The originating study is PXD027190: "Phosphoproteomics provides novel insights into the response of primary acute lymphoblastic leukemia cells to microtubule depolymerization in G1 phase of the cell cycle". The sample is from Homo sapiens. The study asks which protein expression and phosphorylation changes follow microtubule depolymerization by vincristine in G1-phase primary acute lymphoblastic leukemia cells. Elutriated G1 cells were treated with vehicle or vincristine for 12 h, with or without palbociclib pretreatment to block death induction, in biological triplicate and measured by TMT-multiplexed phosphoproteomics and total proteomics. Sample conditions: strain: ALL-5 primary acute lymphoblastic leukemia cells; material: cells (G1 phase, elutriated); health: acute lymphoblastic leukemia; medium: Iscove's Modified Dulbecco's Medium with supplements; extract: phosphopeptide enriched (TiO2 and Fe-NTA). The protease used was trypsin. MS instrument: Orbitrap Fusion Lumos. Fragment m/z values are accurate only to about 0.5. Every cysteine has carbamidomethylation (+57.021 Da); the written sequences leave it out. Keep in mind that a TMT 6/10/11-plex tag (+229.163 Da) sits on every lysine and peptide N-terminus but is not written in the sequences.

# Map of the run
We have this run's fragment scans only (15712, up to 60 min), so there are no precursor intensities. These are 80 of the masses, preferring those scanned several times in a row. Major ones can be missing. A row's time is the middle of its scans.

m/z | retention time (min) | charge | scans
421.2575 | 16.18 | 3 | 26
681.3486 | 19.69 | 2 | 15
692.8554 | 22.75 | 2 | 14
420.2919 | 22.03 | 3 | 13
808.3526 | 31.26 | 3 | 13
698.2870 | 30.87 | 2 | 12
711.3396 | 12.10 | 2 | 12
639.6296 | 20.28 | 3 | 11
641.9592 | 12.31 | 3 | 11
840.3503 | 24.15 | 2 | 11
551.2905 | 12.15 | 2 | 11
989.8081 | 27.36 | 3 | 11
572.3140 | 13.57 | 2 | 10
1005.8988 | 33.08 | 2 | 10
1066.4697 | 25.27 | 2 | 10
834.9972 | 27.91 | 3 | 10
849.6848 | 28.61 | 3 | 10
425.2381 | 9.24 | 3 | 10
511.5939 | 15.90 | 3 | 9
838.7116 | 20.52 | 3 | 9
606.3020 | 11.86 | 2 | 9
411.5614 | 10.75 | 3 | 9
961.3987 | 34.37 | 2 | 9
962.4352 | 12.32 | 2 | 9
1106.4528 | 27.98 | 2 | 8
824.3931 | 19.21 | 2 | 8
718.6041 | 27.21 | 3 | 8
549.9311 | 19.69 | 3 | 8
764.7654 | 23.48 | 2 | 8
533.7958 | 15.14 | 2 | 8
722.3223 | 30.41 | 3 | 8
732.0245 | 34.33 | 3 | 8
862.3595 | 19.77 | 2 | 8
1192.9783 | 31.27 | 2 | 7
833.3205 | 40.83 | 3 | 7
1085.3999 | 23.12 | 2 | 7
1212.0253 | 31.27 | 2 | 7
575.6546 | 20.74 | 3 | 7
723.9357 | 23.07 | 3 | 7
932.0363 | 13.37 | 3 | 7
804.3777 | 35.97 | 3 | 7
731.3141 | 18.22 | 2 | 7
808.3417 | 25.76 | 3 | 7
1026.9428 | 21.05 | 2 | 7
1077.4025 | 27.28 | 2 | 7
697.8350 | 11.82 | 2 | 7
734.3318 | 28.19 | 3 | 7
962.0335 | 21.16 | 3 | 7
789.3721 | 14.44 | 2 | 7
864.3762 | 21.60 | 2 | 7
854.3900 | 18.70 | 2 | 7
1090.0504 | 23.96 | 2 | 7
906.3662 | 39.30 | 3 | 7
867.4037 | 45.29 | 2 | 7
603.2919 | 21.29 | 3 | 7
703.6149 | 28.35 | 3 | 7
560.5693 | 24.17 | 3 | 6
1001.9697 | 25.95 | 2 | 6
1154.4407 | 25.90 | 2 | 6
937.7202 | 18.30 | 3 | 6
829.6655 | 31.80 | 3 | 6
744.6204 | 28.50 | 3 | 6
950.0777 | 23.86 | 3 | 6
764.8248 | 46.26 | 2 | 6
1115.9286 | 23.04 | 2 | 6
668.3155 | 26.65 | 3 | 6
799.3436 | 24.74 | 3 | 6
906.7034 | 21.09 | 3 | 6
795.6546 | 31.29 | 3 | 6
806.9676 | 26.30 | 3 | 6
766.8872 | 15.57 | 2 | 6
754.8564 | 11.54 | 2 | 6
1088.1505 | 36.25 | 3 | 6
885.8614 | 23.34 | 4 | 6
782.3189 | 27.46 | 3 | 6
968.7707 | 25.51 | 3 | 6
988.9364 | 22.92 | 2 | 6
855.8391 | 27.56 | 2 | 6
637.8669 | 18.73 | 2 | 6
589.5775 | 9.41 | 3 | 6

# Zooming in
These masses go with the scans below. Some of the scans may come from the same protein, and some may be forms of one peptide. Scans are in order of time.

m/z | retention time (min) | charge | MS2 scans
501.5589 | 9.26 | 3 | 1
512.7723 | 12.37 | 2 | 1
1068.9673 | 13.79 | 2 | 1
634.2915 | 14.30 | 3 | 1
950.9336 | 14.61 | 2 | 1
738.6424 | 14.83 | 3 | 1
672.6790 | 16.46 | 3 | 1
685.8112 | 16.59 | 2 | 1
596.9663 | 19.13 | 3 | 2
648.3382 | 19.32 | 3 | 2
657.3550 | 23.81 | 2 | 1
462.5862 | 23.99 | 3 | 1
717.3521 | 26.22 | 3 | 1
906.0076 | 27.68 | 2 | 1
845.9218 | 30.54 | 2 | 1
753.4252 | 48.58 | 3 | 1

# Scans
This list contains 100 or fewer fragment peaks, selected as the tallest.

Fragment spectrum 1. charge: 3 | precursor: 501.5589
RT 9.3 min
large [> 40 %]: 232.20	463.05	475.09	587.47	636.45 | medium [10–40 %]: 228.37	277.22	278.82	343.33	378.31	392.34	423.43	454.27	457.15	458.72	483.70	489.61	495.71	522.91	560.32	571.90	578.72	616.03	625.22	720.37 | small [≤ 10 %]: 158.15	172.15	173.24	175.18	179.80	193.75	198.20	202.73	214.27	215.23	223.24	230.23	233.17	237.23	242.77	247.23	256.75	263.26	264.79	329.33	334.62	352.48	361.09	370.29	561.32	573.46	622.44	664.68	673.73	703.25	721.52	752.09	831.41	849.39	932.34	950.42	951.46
Fragment ions:
m/z 175.18: y1
m/z 232.20: y2
m/z 560.32: y5
m/z 720.37: y6
m/z 849.39: y7
m/z 950.42: y8
m/z 193.75: b1(2+)
m/z 277.22: b2(2+)
m/z 392.34: b4(2+)
m/z 571.90: b7(2+)
m/z 636.45: b8(2+)
m/z 158.15: y1-NH3
m/z 214.27: y2-H2O
m/z 215.23: y2-NH3
m/z 228.37: b2-H3PO4(2+)
m/z 278.82: b3-H3PO4(2+)
m/z 423.43: b5-H3PO4(2+)
m/z 458.72: b6-H3PO4(2+)
m/z 522.91: b7-H3PO4(2+)
m/z 587.47: b8-H3PO4(2+)
m/z 616.03: b9-H3PO4(2+)
m/z 343.33: b4-H3PO4(2+) or y3-H2O
m/z 361.09: y3 or y6(2+)
m/z 495.71: p-H2O(3+)
m/z 561.32: y5 M+1
m/z 721.52: y6 M+1
m/z 951.46: y8 M+1
First choice: RS(+79.97)TECAQEGR
Chance of being right: 90%
Alternative assignments: RST(+79.97)ECAQEGR (10%)
These differ only in where the modification sits.
Source protein: Germinal-center associated nuclear protein (MCM3AP, O60318)

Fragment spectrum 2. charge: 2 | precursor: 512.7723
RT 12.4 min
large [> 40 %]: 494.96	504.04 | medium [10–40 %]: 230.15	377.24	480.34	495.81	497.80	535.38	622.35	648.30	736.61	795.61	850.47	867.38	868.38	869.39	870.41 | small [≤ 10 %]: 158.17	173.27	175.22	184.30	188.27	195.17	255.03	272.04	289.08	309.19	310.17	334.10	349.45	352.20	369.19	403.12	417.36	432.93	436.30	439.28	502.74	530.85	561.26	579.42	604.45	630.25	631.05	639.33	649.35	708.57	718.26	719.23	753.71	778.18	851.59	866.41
Fragment ions:
m/z 175.22: y1
m/z 403.12: y3
m/z 561.26: y5
m/z 648.30: y6
m/z 377.24: b1
m/z 535.38: b3
m/z 622.35: b4
m/z 850.47: b6
m/z 158.17: y1-NH3
m/z 604.45: b4-H2O
m/z 718.26: b5-H2O
m/z 436.30: a2
m/z 504.04: p-H2O(2+)
m/z 649.35: y6 M+1
m/z 719.23: b5-H2O M+1
m/z 851.59: b6 M+1
First choice: FSASNNR
Chance of being right: 99%
Source protein: Isoform 4 of Serine/threonine-protein phosphatase 2A 56 kDa regulatory subunit gamma isoform (PPP2R5C, Q13362-4)

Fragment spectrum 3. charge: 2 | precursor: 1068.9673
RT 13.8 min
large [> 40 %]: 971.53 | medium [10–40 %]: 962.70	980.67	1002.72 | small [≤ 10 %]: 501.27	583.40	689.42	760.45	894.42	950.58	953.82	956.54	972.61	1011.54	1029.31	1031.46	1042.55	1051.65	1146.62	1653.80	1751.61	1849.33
Fragment ions:
m/z 501.27: y4
m/z 689.42: y6
m/z 760.45: y7
m/z 1751.61: y16
m/z 956.54: y9-NH3
m/z 1653.80: y16-H3PO4
m/z 583.40: b3-H3PO4
m/z 894.42: b6-H3PO4
First choice: RQS(+79.97)SGS(+79.97)ATNVASTPDNR
Chance of being right: 35%
Alternative assignments: RQS(+79.97)S(+79.97)GSATNVASTPDNR (30%); RQSS(+79.97)GS(+79.97)ATNVASTPDNR (15%); something unlisted (20%)
These differ only in where the modification sits.
Source protein: CLIP-associating protein 1 (CLASP1, Q7Z460), if the peptide is right

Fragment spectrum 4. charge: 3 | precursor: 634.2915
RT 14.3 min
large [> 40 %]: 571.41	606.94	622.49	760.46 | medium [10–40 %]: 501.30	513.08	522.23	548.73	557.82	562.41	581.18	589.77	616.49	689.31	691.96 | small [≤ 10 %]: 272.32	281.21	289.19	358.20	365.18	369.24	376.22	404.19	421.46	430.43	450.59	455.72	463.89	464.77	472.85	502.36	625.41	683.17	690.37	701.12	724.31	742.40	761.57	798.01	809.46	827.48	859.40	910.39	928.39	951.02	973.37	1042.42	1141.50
Fragment ions:
m/z 289.19: y2
m/z 501.30: y4
m/z 689.31: y6
m/z 760.46: y7
m/z 859.40: y8
m/z 827.48: b6
m/z 1042.42: b8
m/z 1141.50: b9
m/z 606.94: b10(2+)
m/z 742.40: y7-H2O
m/z 472.85: b8-H3PO4(2+)
m/z 513.08: b8-H2O(2+)
m/z 562.41: b9-H2O(2+)
m/z 557.82: b10-H3PO4(2+)
m/z 691.96: b12-H2O(2+)
m/z 571.41: b9(2+) or b4-H3PO4
m/z 502.36: y4 M+1
m/z 690.37: y6 M+1
m/z 761.57: y7 M+1
First choice: QS(+79.97)SGSATNVASTPDNR
Chance of being right: 40%
Alternative assignments: QSS(+79.97)GSATNVASTPDNR (30%); QSSGS(+79.97)ATNVASTPDNR (30%)
These differ only in where the modification sits.
Source protein: CLIP-associating protein 1 (CLASP1, Q7Z460)

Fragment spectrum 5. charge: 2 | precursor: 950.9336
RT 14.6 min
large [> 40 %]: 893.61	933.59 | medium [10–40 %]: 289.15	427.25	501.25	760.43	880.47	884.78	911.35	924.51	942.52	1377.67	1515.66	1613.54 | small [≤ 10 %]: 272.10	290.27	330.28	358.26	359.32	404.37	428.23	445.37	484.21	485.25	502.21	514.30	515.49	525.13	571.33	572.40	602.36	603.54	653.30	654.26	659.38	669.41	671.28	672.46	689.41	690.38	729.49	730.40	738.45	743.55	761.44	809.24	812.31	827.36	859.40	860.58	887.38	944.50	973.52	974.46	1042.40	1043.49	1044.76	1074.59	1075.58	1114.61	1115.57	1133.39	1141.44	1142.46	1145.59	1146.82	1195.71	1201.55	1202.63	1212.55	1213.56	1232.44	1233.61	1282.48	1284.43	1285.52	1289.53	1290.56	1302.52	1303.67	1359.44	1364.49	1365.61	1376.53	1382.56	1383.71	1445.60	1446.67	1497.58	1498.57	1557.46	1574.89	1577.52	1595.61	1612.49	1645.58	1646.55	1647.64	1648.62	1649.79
Fragment ions:
m/z 289.15: y2
m/z 501.25: y4
m/z 602.36: y5
m/z 689.41: y6
m/z 760.43: y7
m/z 859.40: y8
m/z 973.52: y9
m/z 1074.59: y10
m/z 1145.59: y11
m/z 358.26: b1
m/z 525.13: b2
m/z 827.36: b6
m/z 1141.44: b9
m/z 1212.55: b10
m/z 1497.58: b13
m/z 272.10: y2-NH3
m/z 484.21: y4-NH3
m/z 671.28: y6-H2O
m/z 427.25: b2-H3PO4
m/z 514.30: b3-H3PO4
m/z 571.33: b4-H3PO4
m/z 738.45: b5-H2O
m/z 729.49: b6-H3PO4
m/z 911.35: b7-NH3
m/z 944.50: b8-H3PO4
m/z 1043.49: b9-H3PO4
m/z 1114.61: b10-H3PO4
m/z 1201.55: b11-H3PO4
m/z 1382.56: b12-H2O
m/z 1383.71: b12-NH3
m/z 330.28: a1
m/z 359.32: b1 M+1
m/z 428.23: b2-H3PO4 M+1
m/z 485.25: y4-NH3 M+1
m/z 502.21: y4 M+1
m/z 515.49: b3-H3PO4 M+1
m/z 603.54: y5 M+1
m/z 730.40: b6-H3PO4 M+1
m/z 1498.57: b13 M+1
First choice: QS(+79.97)SGSATNVASTPDNR
Chance of being right: 70%
Alternative assignments: QSS(+79.97)GSATNVASTPDNR (30%)
These differ only in where the modification sits.
Source protein: CLIP-associating protein 1 (CLASP1, Q7Z460)

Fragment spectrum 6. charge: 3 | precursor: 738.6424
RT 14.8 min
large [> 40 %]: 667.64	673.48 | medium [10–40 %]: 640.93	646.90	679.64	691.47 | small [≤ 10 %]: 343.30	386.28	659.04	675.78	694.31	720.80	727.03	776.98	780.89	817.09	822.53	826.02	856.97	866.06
Fragment ions:
m/z 386.28: y3
m/z 667.64: b9-H3PO4(2+)
m/z 866.06: b12-H3PO4(2+)
First choice: IPRS(+79.97)QGCS(+79.97)RETS(+79.97)PNR
Chance of being right: 45%
Alternative assignments: IPRS(+79.97)QGCSRET(+79.97)S(+79.97)PNR (10%); IPRSQGCS(+79.97)RET(+79.97)S(+79.97)PNR (10%); IPRS(+79.97)QGCS(+79.97)RET(+79.97)SPNR (10%); something unlisted (25%)
These differ only in where the modification sits.
Source protein: CLIP-associating protein 1 (CLASP1, Q7Z460), if the peptide is right

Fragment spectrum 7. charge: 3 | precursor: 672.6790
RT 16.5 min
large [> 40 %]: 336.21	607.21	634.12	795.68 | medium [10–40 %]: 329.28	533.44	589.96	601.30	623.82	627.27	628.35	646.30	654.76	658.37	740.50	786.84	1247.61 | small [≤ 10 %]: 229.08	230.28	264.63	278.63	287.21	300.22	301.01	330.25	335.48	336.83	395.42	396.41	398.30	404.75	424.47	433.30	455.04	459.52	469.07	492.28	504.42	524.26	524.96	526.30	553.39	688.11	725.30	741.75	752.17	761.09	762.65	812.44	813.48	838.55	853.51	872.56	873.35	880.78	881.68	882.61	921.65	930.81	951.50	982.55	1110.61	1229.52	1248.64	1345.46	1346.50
Fragment ions:
m/z 329.28: y3
m/z 725.30: y6
m/z 838.55: y7
m/z 951.50: y8
m/z 1345.46: y12
m/z 336.21: b4(2+)
m/z 404.75: b5(2+)
m/z 433.30: b6(2+)
m/z 469.07: b7(2+)
m/z 533.44: b8(2+)
m/z 589.96: b9(2+)
m/z 646.30: b10(2+)
m/z 761.09: b12(2+)
m/z 921.65: b15(2+)
m/z 398.30: y4-H3PO4
m/z 526.30: y5-H3PO4
m/z 607.21: y5-NH3
m/z 627.27: y6-H3PO4
m/z 740.50: y7-H3PO4
m/z 853.51: y8-H3PO4
m/z 982.55: y9-H3PO4
m/z 1110.61: y11-H3PO4
m/z 1247.61: y12-H3PO4
m/z 524.26: b8-H2O(2+)
m/z 795.68: b13-H3PO4(2+)
m/z 872.56: b15-H3PO4(2+)
m/z 1248.64: y12-H3PO4 M+1
m/z 1346.50: y12 M+1
First choice: ARVDHGAEIITQS(+79.97)PGR
Chance of being right: 99%
Source protein: Microtubule-associated protein 2 (MAP2, P11137)

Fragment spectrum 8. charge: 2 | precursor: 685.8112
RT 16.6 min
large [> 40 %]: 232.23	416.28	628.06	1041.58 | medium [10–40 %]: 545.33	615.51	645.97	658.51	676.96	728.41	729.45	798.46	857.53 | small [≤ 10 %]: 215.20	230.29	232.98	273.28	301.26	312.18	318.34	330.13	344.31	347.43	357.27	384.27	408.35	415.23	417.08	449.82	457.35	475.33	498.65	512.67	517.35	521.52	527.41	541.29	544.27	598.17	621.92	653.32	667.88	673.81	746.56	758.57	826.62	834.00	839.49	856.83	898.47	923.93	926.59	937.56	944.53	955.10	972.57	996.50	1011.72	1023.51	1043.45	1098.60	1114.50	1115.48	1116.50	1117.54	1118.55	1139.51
Fragment ions:
m/z 232.23: y2
m/z 475.33: y4
m/z 301.26: b1
m/z 416.28: b2
m/z 545.33: b3
m/z 658.51: b4
m/z 729.45: b5
m/z 1139.51: b8
m/z 215.20: y2-NH3
m/z 544.27: y5-H3PO4
m/z 728.41: y7-H3PO4
m/z 857.53: y8-H3PO4
m/z 937.56: y8-H2O
m/z 972.57: y9-H3PO4
m/z 527.41: b3-H2O
m/z 798.46: b6-H3PO4
m/z 926.59: b7-H3PO4
m/z 1041.58: b8-H3PO4
m/z 1098.60: b9-H3PO4
m/z 273.28: a1
m/z 517.35: a3
m/z 996.50: a7
m/z 676.96: p-H2O(2+)
m/z 417.08: b2 M+1
First choice: ADELAS(+79.97)QDGR
Chance of being right: 99%
Source protein: Isoform 4 of Serine/threonine-protein phosphatase 2A 56 kDa regulatory subunit gamma isoform (PPP2R5C, Q13362-4) (or a close relative)

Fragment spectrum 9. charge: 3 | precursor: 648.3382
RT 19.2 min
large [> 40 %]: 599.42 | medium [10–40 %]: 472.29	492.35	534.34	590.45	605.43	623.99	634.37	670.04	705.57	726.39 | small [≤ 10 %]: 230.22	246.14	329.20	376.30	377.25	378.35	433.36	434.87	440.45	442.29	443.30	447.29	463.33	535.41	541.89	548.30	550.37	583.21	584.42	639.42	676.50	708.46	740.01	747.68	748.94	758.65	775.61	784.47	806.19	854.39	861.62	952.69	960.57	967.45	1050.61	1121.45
Fragment ions:
m/z 376.30: y1
m/z 447.29: y2
m/z 534.34: y3
m/z 605.43: y4
m/z 676.50: y5
m/z 960.57: y8
m/z 378.35: b4(2+)
m/z 434.87: b5(2+)
m/z 492.35: b6(2+)
m/z 541.89: b7(2+)
m/z 634.37: b9(2+)
m/z 670.04: b10(2+)
m/z 705.57: b11(2+)
m/z 329.20: b4-H3PO4(2+)
m/z 443.30: b6-H3PO4(2+)
m/z 740.01: b12-H2O(2+)
m/z 377.25: y1 M+1
m/z 535.41: y3 M+1
First choice: SRS(+79.97)DIDVNAAASAK
Chance of being right: 50%
Alternative assignments: S(+79.97)RSDIDVNAAASAK (50%)
These differ only in where the modification sits.
Source protein: CLIP-associating protein 1 (CLASP1, Q7Z460)

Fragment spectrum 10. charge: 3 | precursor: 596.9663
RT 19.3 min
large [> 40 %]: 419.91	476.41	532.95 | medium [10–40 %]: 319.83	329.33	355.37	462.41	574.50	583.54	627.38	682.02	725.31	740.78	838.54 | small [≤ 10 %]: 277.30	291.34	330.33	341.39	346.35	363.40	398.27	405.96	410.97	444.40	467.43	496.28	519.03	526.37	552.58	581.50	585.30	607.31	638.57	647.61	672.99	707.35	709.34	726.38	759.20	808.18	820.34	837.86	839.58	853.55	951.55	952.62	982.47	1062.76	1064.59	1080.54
Against scan 7, this peptide measures about 227.14 Da lighter. Shared peaks include scan 7's y6. Moved by the same mass, divided by the ion's charge: that scan's b5(2+) to 291.34 (b3(2+) here), b6(2+) to 319.83 (b4(2+) here), b7(2+) to 355.37 (b5(2+) here), b10(2+) to 532.95 (b8(2+) here), b12(2+) to 647.61 (b10(2+) here).
Fragment ions:
m/z 496.28: y4
m/z 725.31: y6
m/z 363.40: y6(2+)
m/z 1080.54: y9
m/z 444.40: b2
m/z 581.50: b3
m/z 291.34: b3(2+)
m/z 319.83: b4(2+)
m/z 709.34: b5
m/z 355.37: b5(2+)
m/z 1064.59: b8
m/z 532.95: b8(2+)
m/z 583.54: b9(2+)
m/z 647.61: b10(2+)
m/z 398.27: y4-H3PO4
m/z 526.37: y5-H3PO4
m/z 607.31: y5-NH3
m/z 627.38: y6-H3PO4
m/z 853.55: y8-H3PO4
m/z 574.50: b9-H2O(2+)
m/z 329.33: y3 or b1
m/z 419.91: y7(2+) or b6(2+)
m/z 476.41: y8(2+) or b7(2+)
m/z 682.02: b11-H3PO4(2+) or y13-H3PO4(2+)
m/z 838.54: b6 or y7
m/z 951.55: y8 or b7
m/z 726.38: y6 M+1
First choice: VDHGAEIITQS(+79.97)PGR
Chance of being right: 99%
Source protein: Microtubule-associated protein 2 (MAP2, P11137)

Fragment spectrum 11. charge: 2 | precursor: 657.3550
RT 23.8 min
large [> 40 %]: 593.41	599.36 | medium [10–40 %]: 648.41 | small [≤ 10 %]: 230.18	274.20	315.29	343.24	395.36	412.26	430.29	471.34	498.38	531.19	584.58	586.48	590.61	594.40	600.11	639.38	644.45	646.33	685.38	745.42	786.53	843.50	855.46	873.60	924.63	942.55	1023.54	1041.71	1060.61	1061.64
Fragment ions:
m/z 274.20: y2
m/z 471.34: b2
m/z 685.38: b4
m/z 786.53: b5
m/z 430.29: y4-H3PO4
m/z 644.45: y6-H3PO4
m/z 745.42: y7-H3PO4
m/z 942.55: b7-H3PO4
m/z 1023.54: b7-NH3
m/z 1041.71: b8-H3PO4
m/z 315.29: a1
m/z 648.41: p-H2O(2+)
First choice: IQTLTSS(+79.97)VR
Chance of being right: 70%
Alternative assignments: IQTLTS(+79.97)SVR (30%)
These differ only in where the modification sits.
Source protein: NADPH--cytochrome P450 reductase (POR, P16435)

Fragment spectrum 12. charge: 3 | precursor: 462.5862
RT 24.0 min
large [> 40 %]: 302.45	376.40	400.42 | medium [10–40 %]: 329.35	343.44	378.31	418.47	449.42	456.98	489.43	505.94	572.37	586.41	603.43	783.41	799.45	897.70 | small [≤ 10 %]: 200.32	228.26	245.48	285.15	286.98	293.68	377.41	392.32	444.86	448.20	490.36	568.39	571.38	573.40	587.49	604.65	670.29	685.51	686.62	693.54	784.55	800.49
Fragment ions:
m/z 376.40: y1
m/z 489.43: y2
m/z 245.48: y2(2+)
m/z 603.43: y3
m/z 302.45: y3(2+)
m/z 400.42: b2
m/z 783.41: b5
m/z 392.32: b5(2+)
m/z 449.42: b6(2+)
m/z 505.94: b7(2+)
m/z 586.41: y3-NH3
m/z 444.86: y6-H3PO4(2+)
m/z 685.51: b5-H3PO4
m/z 799.45: b6-H3PO4
m/z 343.44: b1 or b5-H3PO4(2+)
m/z 377.41: y1 M+1
m/z 490.36: y2 M+1
m/z 587.49: y3-NH3 M+1
m/z 686.62: b5-H3PO4 M+1
m/z 784.55: b5 M+1
m/z 800.49: b6-H3PO4 M+1
First choice: IGS(+79.97)TDNIK
Chance of being right: 70%
Alternative assignments: IGST(+79.97)DNIK (15%); S(+79.97)ASDINLK (5%)
Source protein: Microtubule-associated protein 2 (MAP2, P11137)

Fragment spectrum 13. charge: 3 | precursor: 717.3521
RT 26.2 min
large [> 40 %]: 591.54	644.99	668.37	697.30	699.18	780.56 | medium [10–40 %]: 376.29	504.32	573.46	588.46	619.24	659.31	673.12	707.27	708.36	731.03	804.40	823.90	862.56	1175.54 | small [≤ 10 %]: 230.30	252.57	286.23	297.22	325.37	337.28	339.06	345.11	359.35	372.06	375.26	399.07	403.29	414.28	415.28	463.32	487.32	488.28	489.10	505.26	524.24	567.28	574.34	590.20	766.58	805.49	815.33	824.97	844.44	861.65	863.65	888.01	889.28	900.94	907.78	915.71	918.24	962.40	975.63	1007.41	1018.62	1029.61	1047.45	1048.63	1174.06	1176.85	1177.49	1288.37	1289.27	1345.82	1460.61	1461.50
Fragment ions:
m/z 376.29: y1
m/z 504.32: y2
m/z 591.54: y3
m/z 805.49: y5
m/z 403.29: y5(2+)
m/z 862.56: y6
m/z 975.63: y7
m/z 488.28: y7(2+)
m/z 804.40: b6
m/z 1047.45: b7
m/z 524.24: b7(2+)
m/z 1175.54: b8
m/z 588.46: b8(2+)
m/z 644.99: b9(2+)
m/z 1460.61: b11
m/z 731.03: b11(2+)
m/z 780.56: b12(2+)
m/z 823.90: b13(2+)
m/z 888.01: b14(2+)
m/z 359.35: y1-NH3
m/z 487.32: y2-NH3
m/z 573.46: y3-H2O
m/z 844.44: y6-H2O
m/z 505.26: y2 M+1
m/z 863.65: y6 M+1
m/z 1048.63: b7 M+1
m/z 1461.50: b11 M+1
First choice: SGDSEVY(+79.97)QLGDVSQK
Chance of being right: 98%
Source protein: Single-stranded DNA-binding protein, mitochondrial (SSBP1, Q04837)

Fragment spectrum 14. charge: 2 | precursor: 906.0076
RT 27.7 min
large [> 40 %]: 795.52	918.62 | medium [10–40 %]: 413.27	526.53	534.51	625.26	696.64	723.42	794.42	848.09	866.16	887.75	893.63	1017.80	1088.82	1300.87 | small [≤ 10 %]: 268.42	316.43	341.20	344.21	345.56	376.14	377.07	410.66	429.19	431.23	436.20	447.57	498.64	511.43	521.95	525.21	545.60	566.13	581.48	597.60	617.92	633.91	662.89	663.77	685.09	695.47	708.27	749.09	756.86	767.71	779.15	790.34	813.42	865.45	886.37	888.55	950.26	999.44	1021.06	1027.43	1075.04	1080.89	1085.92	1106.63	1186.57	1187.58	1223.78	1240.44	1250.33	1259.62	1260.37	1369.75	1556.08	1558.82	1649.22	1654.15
Fragment ions:
m/z 376.14: y1
m/z 447.57: y2
m/z 534.51: y3
m/z 918.62: y7
m/z 1017.80: y8
m/z 1088.82: y9
m/z 1187.58: y10
m/z 1300.87: y11
m/z 344.21: b1
m/z 511.43: b2
m/z 723.42: b4
m/z 794.42: b5
m/z 893.63: b6
m/z 1369.75: y12-H3PO4
m/z 413.27: b2-H3PO4
m/z 526.53: b3-H3PO4
m/z 625.26: b4-H3PO4
m/z 696.64: b5-H3PO4
m/z 795.52: b6-H3PO4
m/z 695.47: a4
m/z 865.45: a6
m/z 377.07: y1 M+1
First choice: NS(+79.97)LVAVPSTVSAK
Chance of being right: 99%
Source protein: Isoform 4 of Serine/threonine-protein phosphatase 2A 56 kDa regulatory subunit gamma isoform (PPP2R5C, Q13362-4)

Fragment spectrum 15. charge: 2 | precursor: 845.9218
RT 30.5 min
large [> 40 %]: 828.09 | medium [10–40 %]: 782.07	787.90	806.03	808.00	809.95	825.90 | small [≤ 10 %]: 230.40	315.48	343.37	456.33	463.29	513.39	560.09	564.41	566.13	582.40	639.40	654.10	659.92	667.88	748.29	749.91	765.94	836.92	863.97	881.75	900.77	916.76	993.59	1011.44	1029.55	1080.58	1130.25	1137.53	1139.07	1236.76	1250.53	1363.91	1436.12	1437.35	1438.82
Fragment ions:
m/z 463.29: y5
m/z 564.41: y6
m/z 1011.44: y11
m/z 343.37: b1
m/z 456.33: b2
m/z 513.39: b3
m/z 1080.58: y12-H3PO4
m/z 1137.53: y13-H3PO4
m/z 1250.53: y14-H3PO4
m/z 582.40: b4-H3PO4
m/z 639.40: b5-H3PO4
m/z 1029.55: b9-H3PO4
m/z 315.48: a1
m/z 836.92: p-H2O(2+)
First choice: LLGS(+79.97)GYGGLTGGSSR
Chance of being right: 99%
Source protein: CLIP-associating protein 1 (CLASP1, Q7Z460)

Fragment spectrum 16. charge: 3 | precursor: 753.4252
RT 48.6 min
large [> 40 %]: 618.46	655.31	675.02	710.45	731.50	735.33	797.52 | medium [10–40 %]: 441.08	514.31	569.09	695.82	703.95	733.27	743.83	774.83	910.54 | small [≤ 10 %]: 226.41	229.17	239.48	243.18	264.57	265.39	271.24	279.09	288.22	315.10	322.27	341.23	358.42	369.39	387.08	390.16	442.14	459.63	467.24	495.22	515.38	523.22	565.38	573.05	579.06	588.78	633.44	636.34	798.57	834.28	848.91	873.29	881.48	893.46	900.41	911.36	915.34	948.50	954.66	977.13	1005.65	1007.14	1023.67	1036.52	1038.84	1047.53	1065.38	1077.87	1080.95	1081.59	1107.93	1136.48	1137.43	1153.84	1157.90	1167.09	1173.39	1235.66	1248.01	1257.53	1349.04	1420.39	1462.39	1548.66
Fragment ions:
m/z 288.22: y2
m/z 514.31: y4
m/z 710.45: y6
m/z 797.52: y7
m/z 910.54: y8
m/z 1023.67: y9
m/z 733.27: y13(2+)
m/z 1136.48: b8
m/z 1235.66: b9
m/z 618.46: b9(2+)
m/z 675.02: b10(2+)
m/z 731.50: b11(2+)
m/z 1005.65: y9-H2O
m/z 569.09: b8(2+) or b9-H3PO4(2+)
m/z 774.83: b12(2+) or b13-H3PO4(2+)
m/z 873.29: b14(2+) or y15(2+)
m/z 515.38: y4 M+1
m/z 798.57: y7 M+1
m/z 911.36: y8 M+1
m/z 1137.43: b8 M+1
First choice: LLGS(+79.97)LDEVVLLSPVPELR
Chance of being right: 99%
Source protein: Anaphase-promoting complex subunit 1 (ANAPC1, Q9H1A4)

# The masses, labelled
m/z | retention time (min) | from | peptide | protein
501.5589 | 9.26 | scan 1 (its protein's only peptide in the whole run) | RS(+79.97)TECAQEGR (site uncertain) | MCM3AP (rests on one peptide)
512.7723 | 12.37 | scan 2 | FSASNNR | PPP2R5C
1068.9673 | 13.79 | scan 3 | RQS(+79.97)SGS(+79.97)ATNVASTPDNR (only a guess) | CLASP1, if the peptide is right
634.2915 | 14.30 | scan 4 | QS(+79.97)SGSATNVASTPDNR (site uncertain) | CLASP1
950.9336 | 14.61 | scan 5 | QS(+79.97)SGSATNVASTPDNR (site uncertain) | CLASP1
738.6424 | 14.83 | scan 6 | IPRS(+79.97)QGCS(+79.97)RETS(+79.97)PNR (only a guess) | CLASP1, if the peptide is right
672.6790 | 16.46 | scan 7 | ARVDHGAEIITQS(+79.97)PGR | MAP2
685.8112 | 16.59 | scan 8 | ADELAS(+79.97)QDGR | PPP2R5C (or a close relative)
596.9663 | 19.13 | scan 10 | VDHGAEIITQS(+79.97)PGR | MAP2
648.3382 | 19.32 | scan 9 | SRS(+79.97)DIDVNAAASAK (site uncertain) | CLASP1
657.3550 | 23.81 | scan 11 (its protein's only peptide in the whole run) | IQTLTSS(+79.97)VR (site uncertain) | POR (rests on one peptide)
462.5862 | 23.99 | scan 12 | IGS(+79.97)TDNIK (site uncertain) | MAP2
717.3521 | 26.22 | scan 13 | SGDSEVY(+79.97)QLGDVSQK | SSBP1
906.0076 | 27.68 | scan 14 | NS(+79.97)LVAVPSTVSAK | PPP2R5C
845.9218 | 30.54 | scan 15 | LLGS(+79.97)GYGGLTGGSSR | CLASP1
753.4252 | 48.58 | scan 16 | LLGS(+79.97)LDEVVLLSPVPELR | ANAPC1

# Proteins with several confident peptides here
- Scans 2, 8 and 14: 3 peptides of Isoform 4 of Serine/threonine-protein phosphatase 2A 56 kDa regulatory subunit gamma isoform (PPP2R5C, Q13362-4). These scans cover residues 38-50, 71-77 and 531-540 of its 540 residues. 1 of the peptides could also come from a close relative.
- Scans 4, 5, 9 and 15: 3 peptides of CLIP-associating protein 1 (CLASP1, Q7Z460). These scans cover residues 598-611, 645-660 and 692-706 of its 1538 residues. Scans 3 and 6 may belong here too.
- Scans 7, 10 and 12: 3 peptides of Microtubule-associated protein 2 (MAP2, P11137). These scans cover residues 1677-1684 and 1770-1785 of its 1827 residues.